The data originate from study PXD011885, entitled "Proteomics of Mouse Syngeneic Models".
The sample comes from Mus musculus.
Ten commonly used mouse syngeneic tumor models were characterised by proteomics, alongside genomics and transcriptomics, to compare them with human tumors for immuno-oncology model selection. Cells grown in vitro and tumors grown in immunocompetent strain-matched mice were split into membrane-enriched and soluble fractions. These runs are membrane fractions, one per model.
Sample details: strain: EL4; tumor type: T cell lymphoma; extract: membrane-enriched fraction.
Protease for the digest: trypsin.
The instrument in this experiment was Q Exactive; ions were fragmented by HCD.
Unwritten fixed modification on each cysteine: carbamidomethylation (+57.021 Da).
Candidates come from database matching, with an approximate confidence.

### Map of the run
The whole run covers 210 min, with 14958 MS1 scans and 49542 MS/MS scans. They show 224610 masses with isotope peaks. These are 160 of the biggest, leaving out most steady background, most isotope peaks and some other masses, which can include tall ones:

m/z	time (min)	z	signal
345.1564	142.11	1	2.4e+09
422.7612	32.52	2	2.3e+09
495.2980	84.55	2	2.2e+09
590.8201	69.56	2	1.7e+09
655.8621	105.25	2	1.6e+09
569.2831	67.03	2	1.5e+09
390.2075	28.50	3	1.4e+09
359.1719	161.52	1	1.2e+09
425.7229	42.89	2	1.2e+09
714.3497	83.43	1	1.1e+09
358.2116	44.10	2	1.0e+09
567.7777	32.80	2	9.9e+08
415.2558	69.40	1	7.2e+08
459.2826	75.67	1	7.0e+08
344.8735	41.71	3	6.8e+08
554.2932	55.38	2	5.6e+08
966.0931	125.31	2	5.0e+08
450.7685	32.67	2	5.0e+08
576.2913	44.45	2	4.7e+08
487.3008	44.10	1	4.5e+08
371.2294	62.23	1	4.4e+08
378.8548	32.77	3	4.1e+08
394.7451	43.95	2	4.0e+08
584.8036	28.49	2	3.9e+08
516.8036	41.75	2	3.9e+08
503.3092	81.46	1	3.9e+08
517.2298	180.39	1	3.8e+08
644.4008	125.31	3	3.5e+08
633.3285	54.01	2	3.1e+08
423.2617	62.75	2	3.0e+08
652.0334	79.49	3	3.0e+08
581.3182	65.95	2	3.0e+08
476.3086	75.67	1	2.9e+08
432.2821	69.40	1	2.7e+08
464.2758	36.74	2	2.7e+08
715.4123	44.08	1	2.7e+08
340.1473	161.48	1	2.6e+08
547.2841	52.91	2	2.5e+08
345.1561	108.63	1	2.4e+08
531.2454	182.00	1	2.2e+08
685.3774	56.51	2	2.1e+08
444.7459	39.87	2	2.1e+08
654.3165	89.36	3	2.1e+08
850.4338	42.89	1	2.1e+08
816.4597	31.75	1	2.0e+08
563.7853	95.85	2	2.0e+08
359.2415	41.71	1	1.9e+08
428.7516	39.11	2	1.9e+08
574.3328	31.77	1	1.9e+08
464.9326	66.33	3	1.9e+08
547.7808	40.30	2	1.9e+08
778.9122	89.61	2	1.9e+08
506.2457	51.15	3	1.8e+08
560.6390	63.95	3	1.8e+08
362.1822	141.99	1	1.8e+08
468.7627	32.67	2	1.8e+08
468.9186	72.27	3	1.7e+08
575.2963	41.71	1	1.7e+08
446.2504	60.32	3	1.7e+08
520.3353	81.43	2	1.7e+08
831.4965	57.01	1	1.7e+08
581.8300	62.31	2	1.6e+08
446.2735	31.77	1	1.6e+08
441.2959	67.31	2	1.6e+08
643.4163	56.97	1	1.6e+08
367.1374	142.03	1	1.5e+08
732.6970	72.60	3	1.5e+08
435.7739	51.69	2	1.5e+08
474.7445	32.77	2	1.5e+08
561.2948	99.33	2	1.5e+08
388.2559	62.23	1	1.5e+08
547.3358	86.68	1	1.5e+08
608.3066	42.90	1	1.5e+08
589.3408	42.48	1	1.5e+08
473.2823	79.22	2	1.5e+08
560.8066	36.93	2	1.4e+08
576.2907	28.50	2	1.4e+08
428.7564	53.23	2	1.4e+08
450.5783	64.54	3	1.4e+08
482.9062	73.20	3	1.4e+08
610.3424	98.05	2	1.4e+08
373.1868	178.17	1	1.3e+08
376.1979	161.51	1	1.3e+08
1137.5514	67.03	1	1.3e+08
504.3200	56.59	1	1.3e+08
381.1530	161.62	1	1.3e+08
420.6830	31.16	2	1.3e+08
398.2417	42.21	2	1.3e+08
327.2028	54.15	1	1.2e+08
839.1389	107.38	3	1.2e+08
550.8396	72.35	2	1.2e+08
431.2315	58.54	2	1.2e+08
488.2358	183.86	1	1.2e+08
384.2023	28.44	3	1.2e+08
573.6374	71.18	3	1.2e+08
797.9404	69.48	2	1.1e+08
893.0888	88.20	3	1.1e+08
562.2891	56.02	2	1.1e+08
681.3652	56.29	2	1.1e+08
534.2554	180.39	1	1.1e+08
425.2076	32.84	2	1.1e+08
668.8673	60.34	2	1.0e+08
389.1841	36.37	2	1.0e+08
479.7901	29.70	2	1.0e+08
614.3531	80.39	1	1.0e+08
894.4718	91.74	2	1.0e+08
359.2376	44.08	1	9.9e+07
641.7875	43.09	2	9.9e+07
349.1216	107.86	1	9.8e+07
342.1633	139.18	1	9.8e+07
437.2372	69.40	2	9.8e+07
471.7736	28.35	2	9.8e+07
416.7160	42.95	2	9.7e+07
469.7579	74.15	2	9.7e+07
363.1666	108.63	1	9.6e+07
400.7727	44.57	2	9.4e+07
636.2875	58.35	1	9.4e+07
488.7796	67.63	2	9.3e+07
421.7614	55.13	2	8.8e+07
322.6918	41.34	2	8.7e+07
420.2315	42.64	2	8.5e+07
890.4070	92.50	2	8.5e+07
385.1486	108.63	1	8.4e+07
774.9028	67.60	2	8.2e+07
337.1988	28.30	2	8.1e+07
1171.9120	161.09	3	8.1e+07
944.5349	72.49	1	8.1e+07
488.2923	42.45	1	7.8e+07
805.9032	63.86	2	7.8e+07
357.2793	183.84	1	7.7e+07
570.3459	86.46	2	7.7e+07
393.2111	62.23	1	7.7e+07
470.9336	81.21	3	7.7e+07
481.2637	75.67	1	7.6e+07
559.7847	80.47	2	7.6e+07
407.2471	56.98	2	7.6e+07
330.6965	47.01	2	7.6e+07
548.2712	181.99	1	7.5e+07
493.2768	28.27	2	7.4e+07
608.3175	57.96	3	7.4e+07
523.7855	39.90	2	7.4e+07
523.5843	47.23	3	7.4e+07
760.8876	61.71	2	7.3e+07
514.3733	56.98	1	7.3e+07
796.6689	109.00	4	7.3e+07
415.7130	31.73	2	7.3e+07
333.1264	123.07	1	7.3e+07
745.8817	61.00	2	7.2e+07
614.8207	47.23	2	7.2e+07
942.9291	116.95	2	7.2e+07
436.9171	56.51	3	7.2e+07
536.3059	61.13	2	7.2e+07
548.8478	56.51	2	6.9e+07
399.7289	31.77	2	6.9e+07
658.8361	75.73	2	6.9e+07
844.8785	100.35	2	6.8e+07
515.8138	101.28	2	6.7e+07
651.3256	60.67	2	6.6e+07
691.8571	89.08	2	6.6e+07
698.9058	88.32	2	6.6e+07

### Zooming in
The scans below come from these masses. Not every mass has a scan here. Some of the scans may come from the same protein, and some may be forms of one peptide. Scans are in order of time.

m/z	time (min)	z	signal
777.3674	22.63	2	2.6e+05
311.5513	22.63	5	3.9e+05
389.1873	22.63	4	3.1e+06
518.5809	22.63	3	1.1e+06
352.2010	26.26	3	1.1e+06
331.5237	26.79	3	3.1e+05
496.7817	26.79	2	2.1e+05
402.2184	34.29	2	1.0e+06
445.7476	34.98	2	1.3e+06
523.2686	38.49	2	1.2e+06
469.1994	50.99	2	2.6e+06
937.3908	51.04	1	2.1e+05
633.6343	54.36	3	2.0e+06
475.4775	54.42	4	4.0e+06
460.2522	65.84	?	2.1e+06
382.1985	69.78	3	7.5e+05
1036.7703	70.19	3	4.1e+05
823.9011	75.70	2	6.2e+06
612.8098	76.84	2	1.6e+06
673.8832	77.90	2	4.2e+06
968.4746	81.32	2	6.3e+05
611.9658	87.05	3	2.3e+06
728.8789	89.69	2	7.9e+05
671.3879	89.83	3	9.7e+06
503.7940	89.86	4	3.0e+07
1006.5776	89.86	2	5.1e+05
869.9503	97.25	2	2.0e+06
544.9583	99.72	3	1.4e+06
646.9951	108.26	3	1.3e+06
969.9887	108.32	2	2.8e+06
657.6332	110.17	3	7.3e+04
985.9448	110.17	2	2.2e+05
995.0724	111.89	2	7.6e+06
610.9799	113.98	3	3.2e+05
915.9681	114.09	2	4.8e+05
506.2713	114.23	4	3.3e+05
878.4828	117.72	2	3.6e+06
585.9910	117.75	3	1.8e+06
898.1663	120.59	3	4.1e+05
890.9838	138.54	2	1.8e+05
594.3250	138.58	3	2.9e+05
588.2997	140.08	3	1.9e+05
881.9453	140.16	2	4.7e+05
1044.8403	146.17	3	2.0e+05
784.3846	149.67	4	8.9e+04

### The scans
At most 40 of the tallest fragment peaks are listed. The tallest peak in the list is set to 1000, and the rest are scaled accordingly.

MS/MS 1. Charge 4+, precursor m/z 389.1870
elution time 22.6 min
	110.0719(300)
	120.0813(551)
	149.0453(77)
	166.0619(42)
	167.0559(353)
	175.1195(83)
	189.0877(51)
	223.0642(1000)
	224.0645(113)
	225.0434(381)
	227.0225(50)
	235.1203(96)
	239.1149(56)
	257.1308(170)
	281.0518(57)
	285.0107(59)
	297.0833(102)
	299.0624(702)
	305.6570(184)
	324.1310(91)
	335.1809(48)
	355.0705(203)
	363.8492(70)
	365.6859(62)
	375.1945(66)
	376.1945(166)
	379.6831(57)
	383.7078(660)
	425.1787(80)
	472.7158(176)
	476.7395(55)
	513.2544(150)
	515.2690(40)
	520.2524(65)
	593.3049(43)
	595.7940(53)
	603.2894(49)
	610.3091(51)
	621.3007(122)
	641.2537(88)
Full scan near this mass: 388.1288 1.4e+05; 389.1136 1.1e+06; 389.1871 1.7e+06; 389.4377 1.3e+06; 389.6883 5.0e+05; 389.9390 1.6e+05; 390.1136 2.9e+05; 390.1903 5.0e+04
Explained peaks: 110.0719 -> Imm-H, 120.0813 -> Imm-F, 175.1195 -> y(1), 324.1310 -> internal-HAD, 335.1809 -> y(5)++, 363.8492 -> y(9)+++, 375.1945 -> y(6)-NH3++, 383.7078 -> y(6)++, 425.1787 -> internal-THAD, 476.7395 -> y(8)++, 515.2690 -> y(4)-NH3, 595.7940 -> y(10)++
First choice: FSETHADPHNSRR - very high, 99%

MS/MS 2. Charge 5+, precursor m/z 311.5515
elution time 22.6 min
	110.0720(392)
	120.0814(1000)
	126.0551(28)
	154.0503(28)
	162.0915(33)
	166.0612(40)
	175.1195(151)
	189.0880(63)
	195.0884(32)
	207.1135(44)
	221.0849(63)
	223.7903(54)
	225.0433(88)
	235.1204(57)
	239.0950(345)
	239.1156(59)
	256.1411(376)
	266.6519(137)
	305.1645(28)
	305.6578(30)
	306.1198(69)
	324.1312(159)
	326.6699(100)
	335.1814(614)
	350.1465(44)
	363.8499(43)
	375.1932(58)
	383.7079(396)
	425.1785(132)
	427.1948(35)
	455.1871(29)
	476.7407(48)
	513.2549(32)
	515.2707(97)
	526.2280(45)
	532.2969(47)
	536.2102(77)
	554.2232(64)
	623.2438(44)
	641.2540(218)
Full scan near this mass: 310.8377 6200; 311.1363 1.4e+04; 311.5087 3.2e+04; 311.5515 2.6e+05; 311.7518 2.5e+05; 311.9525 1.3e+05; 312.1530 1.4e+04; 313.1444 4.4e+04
Same neutral mass as scan 1, at another charge and at about the same time. Shared peaks include that scan's y(1), y(5)++, y(6)++, y(8)++ and y(9)+++.
Explained peaks: 110.0720 -> Imm-H, 120.0814 -> Imm-F, 175.1195 -> y(1), 207.1135 -> a(2), 223.7903 -> y(5)+++, 235.1204 -> internal-PH, 239.1156 -> internal-TH, 256.1411 -> y(6)+++, 266.6519 -> y(4)++, 324.1312 -> internal-HAD, 326.6699 -> y(5)-NH3++, 335.1814 -> y(5)++, 350.1465 -> internal-DPH, 363.8499 -> y(9)+++, 375.1932 -> y(6)-NH3++, 383.7079 -> y(6)++, 425.1785 -> internal-THAD, 455.1871 -> internal-SETH, 476.7407 -> y(8)++, 515.2707 -> y(4)-NH3, 532.2969 -> y(4)
First choice: FSETHADPHNSRR - very high, 99%

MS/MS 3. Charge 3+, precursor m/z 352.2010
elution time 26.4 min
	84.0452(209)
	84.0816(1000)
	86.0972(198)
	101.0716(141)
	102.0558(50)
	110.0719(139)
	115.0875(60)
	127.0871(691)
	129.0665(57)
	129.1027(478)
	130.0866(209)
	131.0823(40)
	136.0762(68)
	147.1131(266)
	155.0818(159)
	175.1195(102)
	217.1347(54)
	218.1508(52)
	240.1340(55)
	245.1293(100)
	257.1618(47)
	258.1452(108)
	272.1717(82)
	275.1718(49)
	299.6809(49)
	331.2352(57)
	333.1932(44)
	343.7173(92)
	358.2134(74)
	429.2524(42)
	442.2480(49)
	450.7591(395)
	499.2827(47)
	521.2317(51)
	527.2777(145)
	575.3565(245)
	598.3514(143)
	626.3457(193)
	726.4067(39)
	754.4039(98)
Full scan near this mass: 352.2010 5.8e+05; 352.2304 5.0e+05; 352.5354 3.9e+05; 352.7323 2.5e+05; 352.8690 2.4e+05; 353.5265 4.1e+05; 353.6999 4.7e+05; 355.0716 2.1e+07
Explained peaks: 84.0452 -> Imm-E-H2O, 84.0816 -> Imm-K-NH3, 101.0716 -> Imm-Q, 102.0558 -> Imm-E, 429.2524 -> b(4), 527.2777 -> y(5), 626.3457 -> y(6), 754.4039 -> y(7)
First choice: KATQVGEKPP - low, 50%; or KEREVHQK via the M+1 peak - very low, 20%

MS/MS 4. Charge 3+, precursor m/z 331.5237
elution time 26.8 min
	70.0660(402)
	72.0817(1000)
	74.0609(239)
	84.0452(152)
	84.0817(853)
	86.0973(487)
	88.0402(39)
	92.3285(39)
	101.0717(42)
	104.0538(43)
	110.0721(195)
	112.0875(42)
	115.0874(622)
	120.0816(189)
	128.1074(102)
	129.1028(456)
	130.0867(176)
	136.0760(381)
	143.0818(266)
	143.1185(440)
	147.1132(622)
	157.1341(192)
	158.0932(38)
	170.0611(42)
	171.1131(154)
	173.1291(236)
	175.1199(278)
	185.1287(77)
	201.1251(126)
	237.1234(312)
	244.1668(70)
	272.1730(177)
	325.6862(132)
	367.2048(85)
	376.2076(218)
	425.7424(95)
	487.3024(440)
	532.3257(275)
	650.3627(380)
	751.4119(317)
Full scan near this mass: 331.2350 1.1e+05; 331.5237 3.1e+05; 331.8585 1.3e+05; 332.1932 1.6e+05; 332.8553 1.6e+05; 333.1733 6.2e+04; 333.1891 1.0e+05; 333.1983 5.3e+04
Explained peaks: 70.0660 -> Imm-P, 72.0817 -> Imm-V, 74.0609 -> Imm-T, 84.0817 -> Imm-K-NH3, 112.0875 -> Imm-R-NH3, 115.0874 -> a(2), 136.0760 -> Imm-Y, 143.0818 -> b(2), 143.1185 -> internal-AV-CO, 158.0932 -> y(1)-NH3, 171.1131 -> internal-AV, 173.1291 -> internal-VT-CO, 175.1199 -> y(1), 201.1251 -> internal-VT, 272.1730 -> y(2), 325.6862 -> y(5)++, 367.2048 -> y(6)-H2O++, 376.2076 -> y(6)++, 425.7424 -> y(7)++, 487.3024 -> y(4), 650.3627 -> y(5), 751.4119 -> y(6)
First choice: AAVTYSKPR - very high, 99%

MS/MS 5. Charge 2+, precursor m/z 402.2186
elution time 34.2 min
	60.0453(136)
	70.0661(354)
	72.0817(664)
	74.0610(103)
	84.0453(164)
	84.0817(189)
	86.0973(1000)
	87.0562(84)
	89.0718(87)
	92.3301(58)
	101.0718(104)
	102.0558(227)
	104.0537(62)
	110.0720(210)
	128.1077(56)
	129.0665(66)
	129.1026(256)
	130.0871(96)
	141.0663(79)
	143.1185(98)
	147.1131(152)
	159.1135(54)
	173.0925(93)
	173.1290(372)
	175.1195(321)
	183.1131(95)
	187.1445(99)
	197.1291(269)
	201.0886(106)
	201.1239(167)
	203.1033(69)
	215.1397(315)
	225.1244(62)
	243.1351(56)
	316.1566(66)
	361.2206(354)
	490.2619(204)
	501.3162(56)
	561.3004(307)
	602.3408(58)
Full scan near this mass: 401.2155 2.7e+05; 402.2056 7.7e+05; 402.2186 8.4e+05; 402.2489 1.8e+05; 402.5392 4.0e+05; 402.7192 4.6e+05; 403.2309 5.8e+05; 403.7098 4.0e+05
Explained peaks: 60.0453 -> Imm-S, 72.0817 -> Imm-V, 84.0453 -> Imm-E-H2O, 86.0973 -> Imm-L/I, 102.0558 -> a(1), 173.0925 -> internal-AE-CO, 175.1195 -> y(1), 201.0886 -> internal-AE, 215.1397 -> a(2), 225.1244 -> b(2)-H2O, 243.1351 -> b(2), 361.2206 -> y(3), 490.2619 -> y(4), 561.3004 -> y(5)
First choice: EIAESVR - low, 45%; or ELAESVR - low, 45%

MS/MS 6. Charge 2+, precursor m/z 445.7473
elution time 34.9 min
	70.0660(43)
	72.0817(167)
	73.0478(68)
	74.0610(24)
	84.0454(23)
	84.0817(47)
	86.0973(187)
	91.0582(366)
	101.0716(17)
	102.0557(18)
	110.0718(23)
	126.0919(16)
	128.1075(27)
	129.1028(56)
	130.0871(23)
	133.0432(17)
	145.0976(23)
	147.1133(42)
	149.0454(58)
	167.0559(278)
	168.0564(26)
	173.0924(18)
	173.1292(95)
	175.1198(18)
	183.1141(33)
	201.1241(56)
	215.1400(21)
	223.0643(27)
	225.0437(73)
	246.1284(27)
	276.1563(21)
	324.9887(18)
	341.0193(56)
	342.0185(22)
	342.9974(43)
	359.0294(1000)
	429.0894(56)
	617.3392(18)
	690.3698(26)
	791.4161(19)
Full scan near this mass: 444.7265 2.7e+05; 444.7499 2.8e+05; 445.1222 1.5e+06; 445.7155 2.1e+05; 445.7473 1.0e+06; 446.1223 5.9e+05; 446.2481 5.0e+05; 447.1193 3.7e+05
Explained peaks: 70.0660 -> Imm-P, 72.0817 -> Imm-V, 74.0610 -> Imm-T, 110.0718 -> Imm-H, 173.1292 -> a(2), 175.1198 -> y(1), 183.1141 -> b(2)-H2O, 201.1241 -> b(2), 690.3698 -> y(6), 791.4161 -> y(7)
First choice: VTPHPSPR - moderate, 65%; or VTVSDIEK - very low, 15%

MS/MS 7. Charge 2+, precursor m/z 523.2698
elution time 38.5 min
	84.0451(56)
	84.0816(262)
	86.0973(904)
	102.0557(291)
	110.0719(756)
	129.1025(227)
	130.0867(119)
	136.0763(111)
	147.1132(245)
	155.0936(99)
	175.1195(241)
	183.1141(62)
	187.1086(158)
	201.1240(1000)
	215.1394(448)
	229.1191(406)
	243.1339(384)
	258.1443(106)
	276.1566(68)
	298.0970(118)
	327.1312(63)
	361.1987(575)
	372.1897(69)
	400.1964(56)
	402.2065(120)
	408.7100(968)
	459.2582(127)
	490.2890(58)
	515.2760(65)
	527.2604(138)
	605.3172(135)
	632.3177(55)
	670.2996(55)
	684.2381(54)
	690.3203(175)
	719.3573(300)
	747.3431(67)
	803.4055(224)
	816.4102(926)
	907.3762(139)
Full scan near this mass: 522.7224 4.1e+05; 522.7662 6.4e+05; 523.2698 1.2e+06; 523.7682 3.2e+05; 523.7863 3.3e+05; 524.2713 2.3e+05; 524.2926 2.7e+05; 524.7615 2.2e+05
Explained peaks: 84.0451 -> Imm-E-H2O, 84.0816 -> Imm-K-NH3, 86.0973 -> Imm-L/I, 102.0557 -> Imm-E, 129.1025 -> y(1)-H2O, 130.0867 -> y(1)-NH3, 147.1132 -> y(1), 201.1240 -> a(2), 215.1394 -> internal-TL, 229.1191 -> b(2), 243.1339 -> internal-LE, 258.1443 -> y(2)-H2O, 276.1566 -> y(2), 327.1312 -> internal-PND, 400.1964 -> y(7)-NH3++, 408.7100 -> y(7)++, 490.2890 -> y(4), 605.3172 -> y(5), 719.3573 -> y(6), 816.4102 -> y(7)
First choice: VEPNDTLEK via the M+1 peak - high, 90%; or LEIYHQDK - very low, 5%

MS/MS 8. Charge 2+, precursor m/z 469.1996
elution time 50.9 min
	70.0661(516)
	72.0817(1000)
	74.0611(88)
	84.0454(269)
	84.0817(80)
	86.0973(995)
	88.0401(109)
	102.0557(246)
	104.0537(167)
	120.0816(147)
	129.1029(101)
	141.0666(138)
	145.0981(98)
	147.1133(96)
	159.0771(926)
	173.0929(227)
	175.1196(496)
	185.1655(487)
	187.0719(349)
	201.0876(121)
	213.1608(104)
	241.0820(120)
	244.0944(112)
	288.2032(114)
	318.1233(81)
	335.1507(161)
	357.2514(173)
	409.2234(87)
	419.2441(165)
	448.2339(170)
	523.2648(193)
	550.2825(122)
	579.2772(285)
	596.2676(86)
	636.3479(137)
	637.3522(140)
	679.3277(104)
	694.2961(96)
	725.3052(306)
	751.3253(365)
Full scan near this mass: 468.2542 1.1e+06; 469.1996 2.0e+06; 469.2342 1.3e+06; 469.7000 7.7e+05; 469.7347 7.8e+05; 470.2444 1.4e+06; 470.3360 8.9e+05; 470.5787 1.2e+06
Explained peaks: 86.0973 -> Imm-L/I, 88.0401 -> a(1), 104.0537 -> Imm-M, 159.0771 -> a(2), 175.1196 -> y(1), 187.0719 -> b(2), 244.0944 -> b(3), 318.1233 -> y(2)-NH3, 335.1507 -> y(2), 448.2339 -> y(3), 579.2772 -> y(4), 751.3253 -> y(6)
First choice: DAGDMLCR - very high, 99%

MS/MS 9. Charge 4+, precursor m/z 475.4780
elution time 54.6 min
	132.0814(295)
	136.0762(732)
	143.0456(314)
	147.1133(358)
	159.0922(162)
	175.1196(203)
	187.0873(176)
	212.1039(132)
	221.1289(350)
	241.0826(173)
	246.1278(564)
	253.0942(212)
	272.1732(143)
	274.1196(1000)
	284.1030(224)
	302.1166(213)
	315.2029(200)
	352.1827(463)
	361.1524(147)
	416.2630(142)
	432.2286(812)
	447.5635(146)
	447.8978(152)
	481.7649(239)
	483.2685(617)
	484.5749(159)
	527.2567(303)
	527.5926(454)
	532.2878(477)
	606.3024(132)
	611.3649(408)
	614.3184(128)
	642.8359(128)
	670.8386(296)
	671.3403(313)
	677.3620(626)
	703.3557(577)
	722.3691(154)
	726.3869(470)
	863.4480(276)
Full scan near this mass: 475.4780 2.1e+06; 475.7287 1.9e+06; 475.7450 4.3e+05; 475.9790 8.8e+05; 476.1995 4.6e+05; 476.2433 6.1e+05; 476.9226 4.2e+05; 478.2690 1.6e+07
Explained peaks: 136.0762 -> Imm-Y, 159.0922 -> Imm-W, 175.1196 -> y(1), 212.1039 -> internal-PN, 253.0942 -> internal-HD, 272.1732 -> y(2), 274.1196 -> a(2), 284.1030 -> b(2)-H2O, 302.1166 -> b(2), 432.2286 -> y(7)++, 447.5635 -> y(12)+++, 447.8978 -> y(12)+++ isotope, 481.7649 -> y(8)++, 483.2685 -> y(4), 532.2878 -> y(9)++, 611.3649 -> y(5), 670.8386 -> y(12)++, 671.3403 -> y(12)++ isotope, 726.3869 -> y(6), 863.4480 -> y(7)
First choice: DWQEGGYTVHDKPNPR - very high, 99%

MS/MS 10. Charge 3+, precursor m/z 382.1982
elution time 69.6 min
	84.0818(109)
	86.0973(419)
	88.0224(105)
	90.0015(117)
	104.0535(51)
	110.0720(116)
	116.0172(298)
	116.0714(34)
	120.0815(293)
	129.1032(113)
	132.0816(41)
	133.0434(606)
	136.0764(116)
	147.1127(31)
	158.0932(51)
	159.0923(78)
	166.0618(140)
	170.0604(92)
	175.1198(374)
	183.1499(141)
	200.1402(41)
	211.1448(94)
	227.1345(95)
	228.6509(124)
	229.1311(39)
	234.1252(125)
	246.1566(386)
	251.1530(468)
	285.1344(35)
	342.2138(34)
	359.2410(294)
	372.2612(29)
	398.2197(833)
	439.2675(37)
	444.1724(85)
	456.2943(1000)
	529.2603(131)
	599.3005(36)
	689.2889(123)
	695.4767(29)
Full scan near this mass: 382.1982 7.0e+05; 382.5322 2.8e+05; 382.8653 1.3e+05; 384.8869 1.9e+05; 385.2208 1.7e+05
Explained peaks: 86.0973 -> Imm-L/I, 104.0535 -> Imm-M, 110.0720 -> Imm-H, 120.0815 -> Imm-F, 133.0434 -> Imm-C(cam), 158.0932 -> y(1)-NH3, 175.1198 -> y(1), 183.1499 -> internal-PL-CO, 211.1448 -> internal-PL, 228.6509 -> y(4)++, 229.1311 -> y(2)-NH3, 246.1566 -> y(2), 251.1530 -> b(2), 285.1344 -> internal-HF, 342.2138 -> y(3)-NH3, 359.2410 -> y(3), 398.2197 -> b(3), 439.2675 -> y(4)-NH3, 456.2943 -> y(4), 529.2603 -> b(4), 599.3005 -> y(5)-NH3, 689.2889 -> b(5)
First choice: IHFMCPLAR - very high, 99%

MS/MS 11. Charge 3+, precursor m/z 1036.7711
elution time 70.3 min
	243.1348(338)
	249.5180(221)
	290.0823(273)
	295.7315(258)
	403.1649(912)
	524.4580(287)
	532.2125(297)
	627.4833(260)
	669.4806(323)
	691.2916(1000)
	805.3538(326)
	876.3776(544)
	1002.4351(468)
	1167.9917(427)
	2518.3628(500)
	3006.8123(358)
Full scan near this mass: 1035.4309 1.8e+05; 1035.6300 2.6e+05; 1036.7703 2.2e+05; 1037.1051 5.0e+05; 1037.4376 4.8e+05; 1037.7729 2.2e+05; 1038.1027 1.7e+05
Explained peaks: 243.1348 -> b(2), 290.0823 -> internal-EC, 403.1649 -> b(3), 532.2125 -> b(4), 691.2916 -> y(7), 805.3538 -> y(8), 876.3776 -> y(9), 1002.4351 -> y(20)++, 1167.9917 -> y(23)++
First choice: LECELESEDPDKGGNESDDLANGETGGDR - high, 90%

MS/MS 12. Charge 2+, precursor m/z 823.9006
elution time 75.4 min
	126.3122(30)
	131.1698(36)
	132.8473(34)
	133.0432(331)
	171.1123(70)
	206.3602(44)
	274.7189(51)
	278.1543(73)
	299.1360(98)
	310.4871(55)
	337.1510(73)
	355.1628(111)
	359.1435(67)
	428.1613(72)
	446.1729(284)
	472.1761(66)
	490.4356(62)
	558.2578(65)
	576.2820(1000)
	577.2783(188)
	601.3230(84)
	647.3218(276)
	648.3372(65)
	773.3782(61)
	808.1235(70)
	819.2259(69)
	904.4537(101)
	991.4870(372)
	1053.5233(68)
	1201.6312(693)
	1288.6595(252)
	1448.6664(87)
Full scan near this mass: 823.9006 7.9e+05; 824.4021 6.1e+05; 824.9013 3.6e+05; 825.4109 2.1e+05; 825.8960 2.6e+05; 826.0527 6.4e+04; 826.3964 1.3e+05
Explained peaks: 133.0432 -> Imm-C(cam), 171.1123 -> a(2), 278.1543 -> y(2), 299.1360 -> internal-PSN, 359.1435 -> b(3), 428.1613 -> b(4)-H2O, 446.1729 -> b(4), 576.2820 -> y(5), 601.3230 -> y(12)++, 647.3218 -> y(6), 773.3782 -> y(15)++, 904.4537 -> y(9), 991.4870 -> y(10), 1053.5233 -> b(11)-H2O, 1201.6312 -> y(12), 1288.6595 -> y(13)
First choice: TPCSPLSGSLAPSNMK - very high, 99%

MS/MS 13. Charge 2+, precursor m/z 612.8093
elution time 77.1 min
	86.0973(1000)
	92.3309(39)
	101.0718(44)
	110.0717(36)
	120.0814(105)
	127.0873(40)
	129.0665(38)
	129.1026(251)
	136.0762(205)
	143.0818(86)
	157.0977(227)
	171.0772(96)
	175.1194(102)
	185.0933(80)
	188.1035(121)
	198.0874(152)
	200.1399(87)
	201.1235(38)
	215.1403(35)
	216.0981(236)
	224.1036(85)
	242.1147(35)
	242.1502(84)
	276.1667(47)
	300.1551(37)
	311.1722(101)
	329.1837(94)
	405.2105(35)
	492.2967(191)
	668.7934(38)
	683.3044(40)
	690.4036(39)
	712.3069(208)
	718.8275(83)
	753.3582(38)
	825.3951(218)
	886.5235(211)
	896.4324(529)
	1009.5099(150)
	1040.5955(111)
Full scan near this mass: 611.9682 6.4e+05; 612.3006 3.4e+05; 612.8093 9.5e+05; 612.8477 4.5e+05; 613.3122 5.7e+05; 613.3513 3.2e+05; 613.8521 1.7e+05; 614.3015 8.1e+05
Explained peaks: 86.0973 -> Imm-L/I, 120.0814 -> Imm-F, 175.1194 -> y(1), 188.1035 -> a(2), 198.0874 -> b(2)-H2O, 215.1403 -> internal-TI, 216.0981 -> b(2), 276.1667 -> y(2), 311.1722 -> b(3)-H2O, 329.1837 -> b(3), 405.2105 -> y(3), 712.3069 -> y(5), 825.3951 -> y(6), 896.4324 -> y(7), 1009.5099 -> y(8)
First choice: NTIAIFCETR - very high, 99%

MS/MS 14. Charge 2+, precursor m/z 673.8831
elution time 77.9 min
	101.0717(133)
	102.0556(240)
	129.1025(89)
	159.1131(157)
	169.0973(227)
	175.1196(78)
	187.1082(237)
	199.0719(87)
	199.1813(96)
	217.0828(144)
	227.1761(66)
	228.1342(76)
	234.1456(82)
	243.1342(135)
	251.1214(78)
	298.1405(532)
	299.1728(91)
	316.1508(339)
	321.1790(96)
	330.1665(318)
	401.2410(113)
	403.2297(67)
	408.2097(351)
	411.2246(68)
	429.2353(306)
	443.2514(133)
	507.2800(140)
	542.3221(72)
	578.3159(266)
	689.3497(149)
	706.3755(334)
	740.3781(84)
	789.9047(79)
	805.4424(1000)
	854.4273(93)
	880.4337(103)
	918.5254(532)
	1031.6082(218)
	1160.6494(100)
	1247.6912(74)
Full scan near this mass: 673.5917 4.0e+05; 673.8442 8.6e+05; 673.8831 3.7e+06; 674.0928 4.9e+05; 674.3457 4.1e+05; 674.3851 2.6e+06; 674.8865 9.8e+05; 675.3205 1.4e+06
Explained peaks: 101.0717 -> Imm-Q, 102.0556 -> Imm-E, 129.1025 -> y(1)-H2O, 159.1131 -> a(2), 169.0973 -> b(2)-H2O, 187.1082 -> b(2), 199.0719 -> internal-SE-H2O, 199.1813 -> internal-LI-CO, 217.0828 -> internal-SE, 227.1761 -> internal-LI, 228.1342 -> internal-VQ, 234.1456 -> y(2), 243.1342 -> internal-EL, 298.1405 -> b(3)-H2O, 299.1728 -> internal-VQA, 316.1508 -> b(3), 321.1790 -> y(3), 330.1665 -> internal-SEL, 401.2410 -> a(4), 403.2297 -> y(8)++, 408.2097 -> y(4), 411.2246 -> b(4)-H2O, 429.2353 -> b(4), 443.2514 -> internal-SELI, 507.2800 -> y(5), 542.3221 -> b(5), 578.3159 -> y(6), 689.3497 -> y(7)-NH3, 706.3755 -> y(7), 805.4424 -> y(8), 918.5254 -> y(9), 1031.6082 -> y(10), 1160.6494 -> y(11), 1247.6912 -> y(12)
First choice: VSELIVQAVSSSK - very high, 99%

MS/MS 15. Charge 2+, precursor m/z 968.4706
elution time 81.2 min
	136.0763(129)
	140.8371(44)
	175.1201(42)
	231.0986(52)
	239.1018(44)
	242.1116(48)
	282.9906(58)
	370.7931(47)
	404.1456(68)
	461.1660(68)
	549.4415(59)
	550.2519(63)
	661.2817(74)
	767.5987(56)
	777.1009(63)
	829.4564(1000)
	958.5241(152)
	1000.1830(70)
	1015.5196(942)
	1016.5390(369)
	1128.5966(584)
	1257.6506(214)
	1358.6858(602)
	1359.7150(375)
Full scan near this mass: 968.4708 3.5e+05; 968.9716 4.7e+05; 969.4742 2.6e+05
Explained peaks: 136.0763 -> Imm-Y, 175.1201 -> y(1), 231.0986 -> a(2), 404.1456 -> b(3)-H2O, 461.1660 -> b(4)-H2O, 661.2817 -> b(6)-H2O, 829.4564 -> y(8), 1015.5196 -> y(10), 1128.5966 -> y(11), 1257.6506 -> y(12), 1358.6858 -> y(13)
First choice: EEYGVTELGEPSNSAVVR - high, 90%

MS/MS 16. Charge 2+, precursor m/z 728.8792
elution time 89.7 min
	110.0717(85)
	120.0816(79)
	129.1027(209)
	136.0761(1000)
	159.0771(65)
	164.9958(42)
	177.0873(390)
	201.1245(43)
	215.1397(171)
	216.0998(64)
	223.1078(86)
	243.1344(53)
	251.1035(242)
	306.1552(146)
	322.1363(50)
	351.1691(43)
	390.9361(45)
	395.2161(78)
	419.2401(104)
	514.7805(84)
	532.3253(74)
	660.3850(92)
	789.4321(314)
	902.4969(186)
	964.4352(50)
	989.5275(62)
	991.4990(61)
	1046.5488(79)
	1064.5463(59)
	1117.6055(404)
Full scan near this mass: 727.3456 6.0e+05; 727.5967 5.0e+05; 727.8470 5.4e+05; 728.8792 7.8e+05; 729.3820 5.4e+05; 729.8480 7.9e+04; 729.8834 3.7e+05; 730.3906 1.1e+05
Explained peaks: 110.0717 -> Imm-H, 136.0761 -> Imm-Y, 159.0771 -> y(2)-H2O, 177.0873 -> y(2), 201.1245 -> internal-IS, 215.1397 -> internal-EI-CO, 216.0998 -> internal-SGA, 223.1078 -> internal-YS-CO, 243.1344 -> internal-EI, 251.1035 -> internal-YS, 306.1552 -> b(3), 322.1363 -> y(3)-H2O, 395.2161 -> b(7)++, 419.2401 -> b(4), 514.7805 -> b(10)-H2O++, 532.3253 -> b(5), 660.3850 -> b(6), 789.4321 -> b(7), 902.4969 -> b(8), 989.5275 -> b(9), 1046.5488 -> b(10), 1117.6055 -> b(11)
First choice: PAHILQEISGAYSA - very high, 99%

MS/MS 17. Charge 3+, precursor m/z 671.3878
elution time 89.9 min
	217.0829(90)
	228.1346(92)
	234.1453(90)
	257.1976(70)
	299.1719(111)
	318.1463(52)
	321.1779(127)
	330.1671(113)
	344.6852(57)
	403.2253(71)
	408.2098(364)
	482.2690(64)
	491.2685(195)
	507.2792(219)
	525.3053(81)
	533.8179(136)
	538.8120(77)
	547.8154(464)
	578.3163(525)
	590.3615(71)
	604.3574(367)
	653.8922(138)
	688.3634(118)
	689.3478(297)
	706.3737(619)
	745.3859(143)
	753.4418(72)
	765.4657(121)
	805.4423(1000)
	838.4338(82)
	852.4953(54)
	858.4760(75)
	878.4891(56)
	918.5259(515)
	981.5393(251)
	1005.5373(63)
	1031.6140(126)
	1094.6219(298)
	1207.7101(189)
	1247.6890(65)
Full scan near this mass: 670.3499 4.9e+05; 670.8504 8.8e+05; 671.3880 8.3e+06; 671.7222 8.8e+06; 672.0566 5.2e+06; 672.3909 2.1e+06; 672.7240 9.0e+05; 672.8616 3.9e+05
Compared with scan 14, the neutral mass is about 665.39 Da heavier. Recurring here: that scan's y(5), y(6), y(7), y(8), y(8)++, y(9), y(10) and y(12). Shifted by that mass: scan 14's b(2) to 852.4953 (b(9) here), b(3) to 981.5393 (b(10) here), b(4) to 1094.6219 (b(11) here), b(5) to 1207.7101 (b(12) here).
Explained peaks: 217.0829 -> internal-SE, 228.1346 -> internal-VQ, 234.1453 -> y(2), 257.1976 -> b(2), 299.1719 -> internal-VQA, 321.1779 -> y(3), 330.1671 -> internal-SEL, 344.6852 -> y(7)-H2O++, 403.2253 -> y(8)++, 408.2098 -> y(4), 482.2690 -> b(10)-H2O++, 491.2685 -> b(10)++, 507.2792 -> y(5), 538.8120 -> b(11)-H2O++, 547.8154 -> b(11)++, 578.3163 -> y(6), 604.3574 -> b(12)++, 653.8922 -> b(13)++, 688.3634 -> y(7)-H2O, 689.3478 -> y(7)-NH3, 706.3737 -> y(7), 753.4418 -> b(15)++, 765.4657 -> b(8), 805.4423 -> y(8), 852.4953 -> b(9), 918.5259 -> y(9), 981.5393 -> b(10), 1031.6140 -> y(10), 1094.6219 -> b(11), 1207.7101 -> b(12), 1247.6890 -> y(12)
First choice: KKPAGPSVSELIVQAVSSSK - very high, 99%

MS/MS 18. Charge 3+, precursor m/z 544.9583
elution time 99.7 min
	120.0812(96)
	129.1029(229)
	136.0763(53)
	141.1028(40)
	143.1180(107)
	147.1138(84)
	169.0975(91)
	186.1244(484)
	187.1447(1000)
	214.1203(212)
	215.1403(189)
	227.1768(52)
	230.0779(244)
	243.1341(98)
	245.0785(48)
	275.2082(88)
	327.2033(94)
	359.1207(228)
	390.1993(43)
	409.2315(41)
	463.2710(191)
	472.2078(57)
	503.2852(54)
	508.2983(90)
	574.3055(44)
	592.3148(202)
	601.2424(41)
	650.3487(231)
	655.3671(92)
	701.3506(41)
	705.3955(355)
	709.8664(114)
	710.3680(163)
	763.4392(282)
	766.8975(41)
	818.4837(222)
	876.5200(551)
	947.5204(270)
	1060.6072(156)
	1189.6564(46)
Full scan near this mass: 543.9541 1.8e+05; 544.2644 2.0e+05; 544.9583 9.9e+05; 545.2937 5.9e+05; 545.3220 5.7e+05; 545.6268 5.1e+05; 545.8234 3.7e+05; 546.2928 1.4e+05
Explained peaks: no assignments
First choice: unassigned
A peptide near this m/z would explain some peaks: NVLLFLQDK, 2+, precursor 545.32. Ions: 147.1138 -> y(1), 214.1203 -> b(2), 327.2033 -> b(3), 390.1993 -> y(3), 503.2852 -> y(4), 650.3487 -> y(5), 763.4392 -> y(6), 876.5200 -> y(7)

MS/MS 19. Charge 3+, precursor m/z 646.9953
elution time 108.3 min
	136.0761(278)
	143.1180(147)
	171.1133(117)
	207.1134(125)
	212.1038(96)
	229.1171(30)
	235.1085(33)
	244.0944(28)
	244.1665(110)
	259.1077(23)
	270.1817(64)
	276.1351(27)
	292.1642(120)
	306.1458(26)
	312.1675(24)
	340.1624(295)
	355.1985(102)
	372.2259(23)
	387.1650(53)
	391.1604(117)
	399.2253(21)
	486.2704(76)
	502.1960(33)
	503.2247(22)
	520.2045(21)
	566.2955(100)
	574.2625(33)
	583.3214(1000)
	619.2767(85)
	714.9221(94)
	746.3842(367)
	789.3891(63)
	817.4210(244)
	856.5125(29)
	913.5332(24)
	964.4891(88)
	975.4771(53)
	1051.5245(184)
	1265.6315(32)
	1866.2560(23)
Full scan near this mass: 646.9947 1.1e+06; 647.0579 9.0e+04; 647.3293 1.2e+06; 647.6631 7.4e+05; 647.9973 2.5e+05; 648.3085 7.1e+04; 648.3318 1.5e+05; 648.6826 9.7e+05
Explained peaks: 136.0761 -> Imm-Y, 143.1180 -> a(2), 171.1133 -> b(2), 207.1134 -> internal-SF-CO, 212.1038 -> internal-PN, 229.1171 -> internal-VE, 235.1085 -> internal-SF, 244.0944 -> internal-QD, 244.1665 -> y(2), 270.1817 -> b(3), 276.1351 -> internal-FQ, 292.1642 -> y(5)++, 306.1458 -> internal-SFA, 340.1624 -> internal-PNQ, 355.1985 -> y(3)-NH3, 372.2259 -> y(3), 391.1604 -> internal-FQD, 399.2253 -> b(4), 486.2704 -> y(4), 503.2247 -> internal-YPNQ, 520.2045 -> internal-EFQD, 566.2955 -> y(5)-NH3, 583.3214 -> y(5), 746.3842 -> y(6), 817.4210 -> y(7), 964.4891 -> y(8), 975.4771 -> b(9), 1051.5245 -> y(9)
First choice: GLVEFQDVSFAYPNQPK - very high, 99%

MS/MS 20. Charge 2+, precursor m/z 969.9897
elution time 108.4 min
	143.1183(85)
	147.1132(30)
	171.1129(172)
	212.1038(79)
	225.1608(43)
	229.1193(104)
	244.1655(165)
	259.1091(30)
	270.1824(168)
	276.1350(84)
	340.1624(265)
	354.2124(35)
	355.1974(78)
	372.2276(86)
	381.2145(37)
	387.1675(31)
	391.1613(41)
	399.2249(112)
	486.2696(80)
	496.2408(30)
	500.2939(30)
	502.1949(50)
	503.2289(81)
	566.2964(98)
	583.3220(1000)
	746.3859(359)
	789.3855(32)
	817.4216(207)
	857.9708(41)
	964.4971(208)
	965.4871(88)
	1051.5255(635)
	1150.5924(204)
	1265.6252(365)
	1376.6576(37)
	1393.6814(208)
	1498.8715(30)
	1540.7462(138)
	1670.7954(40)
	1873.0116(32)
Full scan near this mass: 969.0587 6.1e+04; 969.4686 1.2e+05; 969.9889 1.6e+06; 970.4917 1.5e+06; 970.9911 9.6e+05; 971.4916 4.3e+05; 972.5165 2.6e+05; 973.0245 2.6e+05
The same neutral mass as scan 19, in a different charge state and at about the same time. The peaks in common include scan 19's y(2), y(3), y(4), y(5), y(6), y(7), y(8) and y(9).
Explained peaks: 143.1183 -> a(2), 147.1132 -> y(1), 171.1129 -> b(2), 212.1038 -> internal-PN, 229.1193 -> internal-VE, 244.1655 -> y(2), 270.1824 -> b(3), 276.1350 -> internal-FQ, 340.1624 -> internal-PNQ, 354.2124 -> y(3)-H2O, 355.1974 -> y(3)-NH3, 372.2276 -> y(3), 381.2145 -> b(4)-H2O, 391.1613 -> internal-FQD, 399.2249 -> b(4), 486.2696 -> y(4), 503.2289 -> internal-YPNQ, 566.2964 -> y(5)-NH3, 583.3220 -> y(5), 746.3859 -> y(6), 789.3855 -> b(7), 817.4216 -> y(7), 964.4971 -> y(8), 1051.5255 -> y(9), 1150.5924 -> y(10), 1265.6252 -> y(11), 1376.6576 -> y(12)-NH3, 1393.6814 -> y(12), 1540.7462 -> y(13)
First choice: GLVEFQDVSFAYPNQPK - very high, 99%

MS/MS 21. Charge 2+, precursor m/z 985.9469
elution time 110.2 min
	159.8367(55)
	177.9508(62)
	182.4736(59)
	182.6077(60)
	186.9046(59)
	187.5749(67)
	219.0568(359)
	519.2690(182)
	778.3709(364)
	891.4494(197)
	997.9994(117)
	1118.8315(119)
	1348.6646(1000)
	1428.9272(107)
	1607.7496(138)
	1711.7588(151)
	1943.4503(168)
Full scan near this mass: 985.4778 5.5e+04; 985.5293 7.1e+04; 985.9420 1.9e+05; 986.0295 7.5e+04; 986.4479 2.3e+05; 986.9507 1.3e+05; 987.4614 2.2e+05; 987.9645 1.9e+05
Explained peaks: 519.2690 -> y(4), 778.3709 -> y(6), 891.4494 -> y(7), 1348.6646 -> y(11), 1607.7496 -> y(14)
First choice: FSESGDPSCLIMQSWAR - high, 90%

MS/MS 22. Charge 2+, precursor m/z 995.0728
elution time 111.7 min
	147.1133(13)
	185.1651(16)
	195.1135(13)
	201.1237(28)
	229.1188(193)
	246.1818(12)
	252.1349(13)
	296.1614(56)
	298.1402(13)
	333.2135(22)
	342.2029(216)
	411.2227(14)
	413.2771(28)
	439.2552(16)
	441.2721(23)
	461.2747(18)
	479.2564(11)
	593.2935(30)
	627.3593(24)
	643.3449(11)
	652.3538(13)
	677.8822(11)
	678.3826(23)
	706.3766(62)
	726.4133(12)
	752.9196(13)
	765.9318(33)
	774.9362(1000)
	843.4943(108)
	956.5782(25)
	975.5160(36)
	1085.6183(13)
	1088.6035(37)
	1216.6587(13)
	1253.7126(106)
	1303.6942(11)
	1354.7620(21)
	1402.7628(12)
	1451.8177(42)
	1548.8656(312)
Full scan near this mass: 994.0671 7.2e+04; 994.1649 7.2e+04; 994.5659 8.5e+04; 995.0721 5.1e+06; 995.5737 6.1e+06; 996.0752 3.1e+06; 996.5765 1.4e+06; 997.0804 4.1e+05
Explained peaks: 147.1133 -> y(1), 195.1135 -> internal-PP, 201.1237 -> a(2), 229.1188 -> b(2), 246.1818 -> y(2), 296.1614 -> internal-PPT, 298.1402 -> internal-PAE, 333.2135 -> y(3), 342.2029 -> b(3), 411.2227 -> internal-PAEI, 413.2771 -> a(4), 439.2552 -> internal-ELVP, 441.2721 -> b(4), 461.2747 -> y(4), 593.2935 -> internal-PPTPAE, 627.3593 -> y(12)++, 677.8822 -> y(13)++, 726.4133 -> y(14)++, 765.9318 -> y(15)-H2O++, 774.9362 -> y(15)++, 843.4943 -> y(8), 956.5782 -> y(9), 1085.6183 -> y(10), 1253.7126 -> y(12), 1354.7620 -> y(13), 1451.8177 -> y(14), 1548.8656 -> y(15)
First choice: VELVPPTPAEIPTAIQSVK - very high, 99%

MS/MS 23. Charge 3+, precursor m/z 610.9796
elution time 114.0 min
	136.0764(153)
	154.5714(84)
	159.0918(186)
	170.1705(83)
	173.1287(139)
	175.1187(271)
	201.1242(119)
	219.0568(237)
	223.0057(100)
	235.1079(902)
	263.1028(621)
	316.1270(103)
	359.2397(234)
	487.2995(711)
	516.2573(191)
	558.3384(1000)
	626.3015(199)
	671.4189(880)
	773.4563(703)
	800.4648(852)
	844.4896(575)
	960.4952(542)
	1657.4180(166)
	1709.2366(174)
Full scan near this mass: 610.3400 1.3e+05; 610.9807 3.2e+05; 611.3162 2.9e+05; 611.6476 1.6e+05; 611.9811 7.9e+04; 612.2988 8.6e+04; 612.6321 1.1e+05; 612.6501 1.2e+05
Explained peaks: 159.0918 -> Imm-W, 173.1287 -> a(2), 175.1187 -> y(1), 201.1242 -> b(2), 316.1270 -> internal-WE, 359.2397 -> y(3), 487.2995 -> y(4), 558.3384 -> y(5), 626.3015 -> b(6)-H2O, 671.4189 -> y(6), 800.4648 -> y(7), 960.4952 -> y(8)
First choice: VTWEGAQVCELAQALR - very high, 99%

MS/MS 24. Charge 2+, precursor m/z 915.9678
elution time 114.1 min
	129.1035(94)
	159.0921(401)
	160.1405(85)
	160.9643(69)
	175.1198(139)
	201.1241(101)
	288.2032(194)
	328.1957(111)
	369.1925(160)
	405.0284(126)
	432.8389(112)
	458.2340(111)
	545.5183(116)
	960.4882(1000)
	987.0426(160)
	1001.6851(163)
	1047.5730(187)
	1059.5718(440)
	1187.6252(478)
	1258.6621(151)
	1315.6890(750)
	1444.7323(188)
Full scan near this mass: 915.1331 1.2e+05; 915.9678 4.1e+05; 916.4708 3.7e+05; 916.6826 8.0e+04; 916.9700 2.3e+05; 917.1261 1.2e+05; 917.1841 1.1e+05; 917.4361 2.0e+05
The same neutral mass as scan 23, in a different charge state and at about the same time. Recurring here: scan 23's b(2), y(1) and y(8).
Explained peaks: 159.0921 -> Imm-W, 175.1198 -> y(1), 201.1241 -> b(2), 288.2032 -> y(2), 369.1925 -> b(3)-H2O, 960.4882 -> y(8), 1059.5718 -> y(9), 1187.6252 -> y(10), 1258.6621 -> y(11), 1315.6890 -> y(12), 1444.7323 -> y(13)
First choice: VTWEGAQVCELAQALR - very high, 99%

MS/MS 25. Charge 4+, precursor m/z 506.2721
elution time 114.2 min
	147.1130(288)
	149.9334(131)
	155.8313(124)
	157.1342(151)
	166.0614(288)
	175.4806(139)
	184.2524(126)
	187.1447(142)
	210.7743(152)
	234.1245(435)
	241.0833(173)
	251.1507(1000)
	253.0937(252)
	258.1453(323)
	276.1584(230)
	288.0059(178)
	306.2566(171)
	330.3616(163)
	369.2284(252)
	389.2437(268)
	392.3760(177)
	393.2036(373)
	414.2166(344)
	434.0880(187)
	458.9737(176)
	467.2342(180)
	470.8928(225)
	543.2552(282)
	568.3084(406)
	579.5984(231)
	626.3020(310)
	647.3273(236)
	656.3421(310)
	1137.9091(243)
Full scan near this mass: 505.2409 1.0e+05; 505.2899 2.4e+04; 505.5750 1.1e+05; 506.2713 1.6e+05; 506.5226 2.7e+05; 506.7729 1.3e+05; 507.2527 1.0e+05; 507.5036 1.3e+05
Explained peaks: 147.1130 -> y(1), 251.1507 -> b(2), 258.1453 -> y(2)-H2O, 276.1584 -> y(2), 389.2437 -> y(3), 414.2166 -> b(3), 543.2552 -> b(4), 647.3273 -> y(5), 656.3421 -> b(5)
First choice: IHYEILIHDLQEEIEK - very high, 99%

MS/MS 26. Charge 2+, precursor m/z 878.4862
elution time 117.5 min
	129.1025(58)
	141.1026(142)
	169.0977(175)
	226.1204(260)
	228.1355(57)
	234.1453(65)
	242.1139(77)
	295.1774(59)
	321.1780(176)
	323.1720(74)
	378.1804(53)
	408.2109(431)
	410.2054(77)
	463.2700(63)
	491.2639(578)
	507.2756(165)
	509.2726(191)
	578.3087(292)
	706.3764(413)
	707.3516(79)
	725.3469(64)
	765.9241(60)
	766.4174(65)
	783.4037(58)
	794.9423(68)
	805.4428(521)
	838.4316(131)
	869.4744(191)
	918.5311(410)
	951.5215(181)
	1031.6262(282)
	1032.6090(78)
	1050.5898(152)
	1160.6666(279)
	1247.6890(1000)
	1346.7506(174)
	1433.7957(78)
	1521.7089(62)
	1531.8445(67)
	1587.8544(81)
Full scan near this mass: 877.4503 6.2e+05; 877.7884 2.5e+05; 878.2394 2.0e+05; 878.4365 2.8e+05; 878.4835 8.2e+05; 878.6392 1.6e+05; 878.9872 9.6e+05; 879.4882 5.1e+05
Relative to scan 17, the neutral mass is about 256.18 Da lighter. Recurring here: scan 17's y(4), y(5), y(6), y(7), y(8), y(9), y(10) and y(12). Shifted by that mass: scan 17's b(8) to 509.2726 (b(6) here), b(10) to 725.3469 (b(8) here), b(11) to 838.4316 (b(9) here), b(12) to 951.5215 (b(10) here).
Explained peaks: 129.1025 -> y(1)-H2O, 141.1026 -> a(2), 169.0977 -> b(2), 226.1204 -> b(3), 228.1355 -> internal-VQ, 234.1453 -> y(2), 242.1139 -> internal-GPS, 295.1774 -> a(4), 321.1780 -> y(3), 323.1720 -> b(4), 408.2109 -> y(4), 410.2054 -> b(5), 491.2639 -> b(6)-H2O, 507.2756 -> y(5), 509.2726 -> b(6), 578.3087 -> y(6), 706.3764 -> y(7), 725.3469 -> b(8), 765.9241 -> y(15)++, 805.4428 -> y(8), 838.4316 -> b(9), 869.4744 -> prec-H2O++, 918.5311 -> y(9), 951.5215 -> b(10), 1031.6262 -> y(10), 1050.5898 -> b(11), 1160.6666 -> y(11), 1247.6890 -> y(12), 1346.7506 -> y(13), 1433.7957 -> y(14), 1587.8544 -> y(16)
First choice: PAGPSVSELIVQAVSSSK - very high, 99%

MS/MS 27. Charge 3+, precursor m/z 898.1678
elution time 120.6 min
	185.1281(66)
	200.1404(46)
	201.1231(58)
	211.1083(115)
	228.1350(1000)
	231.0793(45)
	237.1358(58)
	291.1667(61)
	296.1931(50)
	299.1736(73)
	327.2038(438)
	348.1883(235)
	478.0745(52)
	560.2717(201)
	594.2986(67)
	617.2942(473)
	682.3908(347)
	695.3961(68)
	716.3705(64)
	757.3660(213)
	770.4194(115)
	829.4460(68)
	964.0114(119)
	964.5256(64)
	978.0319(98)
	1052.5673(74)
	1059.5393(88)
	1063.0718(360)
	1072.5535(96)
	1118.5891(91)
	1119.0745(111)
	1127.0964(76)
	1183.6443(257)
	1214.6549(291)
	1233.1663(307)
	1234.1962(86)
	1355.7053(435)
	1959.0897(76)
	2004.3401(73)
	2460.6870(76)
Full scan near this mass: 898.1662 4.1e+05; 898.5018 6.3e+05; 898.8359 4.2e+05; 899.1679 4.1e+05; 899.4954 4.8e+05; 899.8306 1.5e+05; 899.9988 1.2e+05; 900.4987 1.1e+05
Explained peaks: 185.1281 -> internal-AL, 200.1404 -> a(2), 201.1231 -> internal-TV, 211.1083 -> b(2)-NH3, 228.1350 -> b(2), 291.1667 -> y(3), 299.1736 -> internal-LQG, 327.2038 -> b(3), 348.1883 -> y(4), 560.2717 -> y(6), 617.2942 -> y(7), 716.3705 -> y(8), 829.4460 -> y(9), 978.0319 -> y(20)++, 1063.0718 -> y(22)++, 1118.5891 -> y(23)-NH3++, 1127.0964 -> y(23)++, 1183.6443 -> y(24)++, 1233.1663 -> y(25)++, 1355.7053 -> y(15), 1959.0897 -> b(19)-H2O
First choice: VQVLQGLTFTLHPGTVTALVGPN[+0.9840]GSGK - high, 90%

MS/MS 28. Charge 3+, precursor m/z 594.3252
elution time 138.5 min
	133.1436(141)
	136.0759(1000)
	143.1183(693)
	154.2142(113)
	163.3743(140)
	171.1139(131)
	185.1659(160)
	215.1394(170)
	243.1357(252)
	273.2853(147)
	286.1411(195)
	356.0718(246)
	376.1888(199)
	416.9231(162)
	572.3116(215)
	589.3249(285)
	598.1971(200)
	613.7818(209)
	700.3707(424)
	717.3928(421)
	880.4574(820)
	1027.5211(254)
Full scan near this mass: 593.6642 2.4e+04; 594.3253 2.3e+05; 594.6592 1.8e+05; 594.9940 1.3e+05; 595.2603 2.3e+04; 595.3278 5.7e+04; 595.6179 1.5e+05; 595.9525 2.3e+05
Explained peaks: 136.0759 -> Imm-Y, 143.1183 -> a(2), 171.1139 -> b(2), 215.1394 -> internal-LE-CO, 243.1357 -> internal-LE, 376.1888 -> internal-VEF, 572.3116 -> y(5)-NH3, 700.3707 -> y(6)-NH3, 717.3928 -> y(6), 880.4574 -> y(7), 1027.5211 -> y(8)
First choice: GLLELVEFYQQNSLK - high, 90%

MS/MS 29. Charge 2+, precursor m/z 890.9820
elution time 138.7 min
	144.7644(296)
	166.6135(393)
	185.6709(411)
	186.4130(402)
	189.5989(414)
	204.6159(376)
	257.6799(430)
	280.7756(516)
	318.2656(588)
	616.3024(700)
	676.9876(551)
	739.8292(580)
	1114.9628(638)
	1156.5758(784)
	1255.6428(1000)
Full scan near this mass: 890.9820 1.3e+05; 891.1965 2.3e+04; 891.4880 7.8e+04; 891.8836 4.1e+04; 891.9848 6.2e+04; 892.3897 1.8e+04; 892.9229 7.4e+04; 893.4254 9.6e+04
Explained peaks: 1156.5758 -> y(9), 1255.6428 -> y(10)
First choice: GLLELVEFYQQNSLK - low, 60%

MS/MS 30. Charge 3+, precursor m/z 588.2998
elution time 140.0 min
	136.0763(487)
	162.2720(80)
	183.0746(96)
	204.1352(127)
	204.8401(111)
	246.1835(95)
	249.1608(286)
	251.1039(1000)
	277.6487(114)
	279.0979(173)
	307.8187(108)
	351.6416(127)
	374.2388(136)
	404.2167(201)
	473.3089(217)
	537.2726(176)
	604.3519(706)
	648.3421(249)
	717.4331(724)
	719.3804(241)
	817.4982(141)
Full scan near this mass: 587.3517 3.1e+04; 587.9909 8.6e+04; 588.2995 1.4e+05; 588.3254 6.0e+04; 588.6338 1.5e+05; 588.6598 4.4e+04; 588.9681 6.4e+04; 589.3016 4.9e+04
Explained peaks: 136.0763 -> Imm-Y, 246.1835 -> y(2), 251.1039 -> a(2), 279.0979 -> b(2), 374.2388 -> y(3), 473.3089 -> y(4), 604.3519 -> y(5), 717.4331 -> y(6)
First choice: DYFSTFGEVLMVQVK - high, 90%

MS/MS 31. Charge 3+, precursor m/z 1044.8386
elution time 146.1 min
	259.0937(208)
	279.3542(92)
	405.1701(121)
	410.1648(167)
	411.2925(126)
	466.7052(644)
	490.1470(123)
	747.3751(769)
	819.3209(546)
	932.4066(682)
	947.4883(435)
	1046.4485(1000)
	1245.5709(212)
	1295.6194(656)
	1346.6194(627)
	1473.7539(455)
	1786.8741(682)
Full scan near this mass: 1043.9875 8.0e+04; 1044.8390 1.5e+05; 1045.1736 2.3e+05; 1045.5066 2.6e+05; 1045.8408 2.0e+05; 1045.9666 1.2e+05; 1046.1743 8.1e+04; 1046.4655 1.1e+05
Explained peaks: 747.3751 -> y(7), 819.3209 -> b(8), 932.4066 -> b(9), 947.4883 -> y(9), 1245.5709 -> b(12), 1346.6194 -> b(13), 1473.7539 -> y(14), 1786.8741 -> y(17)
First choice: MGME[-18.0106]AVM[+15.9949]ALLEATPDTPACVVSLSGNQSVR - very low, 15%; or M[+15.9949]GME[-18.0106]AVMALLEATPDTPACVVSLSGNQSVR - very low, 15%; or MGM[+15.9949]E[-18.0106]AVMALLEATPDTPACVVSLSGNQSVR - very low, 10%

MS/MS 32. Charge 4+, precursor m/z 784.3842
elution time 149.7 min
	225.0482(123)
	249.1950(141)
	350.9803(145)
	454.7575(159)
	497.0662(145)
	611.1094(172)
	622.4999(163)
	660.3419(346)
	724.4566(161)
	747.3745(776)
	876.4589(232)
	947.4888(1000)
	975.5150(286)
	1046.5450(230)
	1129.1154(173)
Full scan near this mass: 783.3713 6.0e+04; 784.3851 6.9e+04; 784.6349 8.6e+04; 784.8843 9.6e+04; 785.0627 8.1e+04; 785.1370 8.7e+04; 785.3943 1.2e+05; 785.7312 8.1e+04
Explained peaks: 660.3419 -> y(6), 747.3745 -> y(7), 947.4888 -> y(9), 1046.5450 -> y(10)
First choice: MGMEAVMALLEATPDTPACVVSLSGNQSVR - low, 60%

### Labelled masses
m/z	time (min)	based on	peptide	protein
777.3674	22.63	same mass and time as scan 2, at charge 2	FSETHADPHNSRR	Scd2 (or a close relative)
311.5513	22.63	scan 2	FSETHADPHNSRR	Scd2 (or a close relative)
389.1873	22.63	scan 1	FSETHADPHNSRR	Scd2 (or a close relative)
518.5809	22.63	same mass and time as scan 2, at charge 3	FSETHADPHNSRR	Scd2 (or a close relative)
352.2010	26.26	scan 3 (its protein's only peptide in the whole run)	KATQVGEKPP (uncertain)	Vasp, if the peptide is right (rests on one peptide)
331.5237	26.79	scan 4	AAVTYSKPR	Atp5mg
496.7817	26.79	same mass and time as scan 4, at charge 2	AAVTYSKPR	Atp5mg
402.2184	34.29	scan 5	EIAESVR (I or L uncertain)	gag-pol
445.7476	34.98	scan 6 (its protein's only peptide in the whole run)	VTPHPSPR (uncertain)	Brsk2, if the peptide is right (rests on one peptide)
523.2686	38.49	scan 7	VEPNDTLEK via the M+1 peak	Cers5
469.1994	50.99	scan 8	DAGDMLCR	Tap1
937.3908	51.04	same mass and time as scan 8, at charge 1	DAGDMLCR	Tap1
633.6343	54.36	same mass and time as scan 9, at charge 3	DWQEGGYTVHDKPNPR	Acsl4
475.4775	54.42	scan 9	DWQEGGYTVHDKPNPR	Acsl4
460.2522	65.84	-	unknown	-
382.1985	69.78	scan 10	IHFMCPLAR	Tex264
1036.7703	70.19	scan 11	LECELESEDPDKGGNESDDLANGETGGDR	Mia3
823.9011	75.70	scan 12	TPCSPLSGSLAPSNMK	Tap1
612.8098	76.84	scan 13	NTIAIFCETR	Acsl4
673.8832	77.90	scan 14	VSELIVQAVSSSK	H1-1
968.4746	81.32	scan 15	EEYGVTELGEPSNSAVVR	Ifitm2
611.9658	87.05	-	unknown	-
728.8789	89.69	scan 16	PAHILQEISGAYSA	Scd2
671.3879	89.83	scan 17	KKPAGPSVSELIVQAVSSSK	H1-1
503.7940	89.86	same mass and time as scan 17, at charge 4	KKPAGPSVSELIVQAVSSSK	H1-1
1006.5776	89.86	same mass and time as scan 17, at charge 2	KKPAGPSVSELIVQAVSSSK	H1-1
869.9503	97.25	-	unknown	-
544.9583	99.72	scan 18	unknown	-
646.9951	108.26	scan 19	GLVEFQDVSFAYPNQPK	Tap1
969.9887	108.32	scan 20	GLVEFQDVSFAYPNQPK	Tap1
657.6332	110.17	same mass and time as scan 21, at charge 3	FSESGDPSCLIMQSWAR	Sart3
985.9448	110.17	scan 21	FSESGDPSCLIMQSWAR	Sart3
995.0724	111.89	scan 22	VELVPPTPAEIPTAIQSVK	Atp5mg
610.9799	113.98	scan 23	VTWEGAQVCELAQALR	Vav1
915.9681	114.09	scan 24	VTWEGAQVCELAQALR	Vav1
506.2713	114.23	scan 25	IHYEILIHDLQEEIEK	Cpa3
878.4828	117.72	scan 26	PAGPSVSELIVQAVSSSK	H1-1
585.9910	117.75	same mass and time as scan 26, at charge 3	PAGPSVSELIVQAVSSSK	H1-1
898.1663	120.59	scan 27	VQVLQGLTFTLHPGTVTALVGPN[+0.9840]GSGK	Tap1
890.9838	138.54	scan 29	GLLELVEFYQQNSLK (uncertain)	Vav1, if the peptide is right
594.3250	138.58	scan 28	GLLELVEFYQQNSLK	Vav1
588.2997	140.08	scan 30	DYFSTFGEVLMVQVK	Tardbp
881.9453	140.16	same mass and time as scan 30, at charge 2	DYFSTFGEVLMVQVK	Tardbp
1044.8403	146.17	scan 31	MGME[-18.0106]AVM[+15.9949]ALLEATPDTPACVVSLSGNQSVR (only a guess)	Pfkl, if the peptide is right
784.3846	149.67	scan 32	MGMEAVMALLEATPDTPACVVSLSGNQSVR (uncertain)	Pfkl, if the peptide is right

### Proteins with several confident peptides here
- Scans 1, 2 and 16: 2 peptides of Stearoyl-CoA desaturase 2 (Scd2, P13011). These scans cover residues 2-15 and 162-174 of its 358 residues. 1 of the peptides could also come from a close relative.
- Scans 4 and 22: 2 peptides of ATP synthase F(0) complex subunit g, mitochondrial (Atp5mg, Q9CPQ8). These scans cover residues 18-26 and 36-54 of its 103 residues.
- Scans 8, 12, 19, 20 and 27: 4 peptides of Antigen peptide transporter 1 (Tap1, P21958). These scans cover residues 144-151 and 461-520 of its 724 residues.
- Scans 9 and 13: 2 peptides of Long-chain-fatty-acid--CoA ligase 4 (Acsl4, Q9QUJ7). These scans cover residues 151-160 and 501-516 of its 711 residues.
- Scans 14, 17 and 26: 3 peptides of Histone H1.1 (H1-1, P43275). These scans cover residues 35-54 of its 213 residues.
- Scans 23, 24 and 28: 2 peptides of Proto-oncogene vav (Vav1, P27870). These scans cover residues 23-38 and 737-751 of its 845 residues. Scan 29 may belong here too.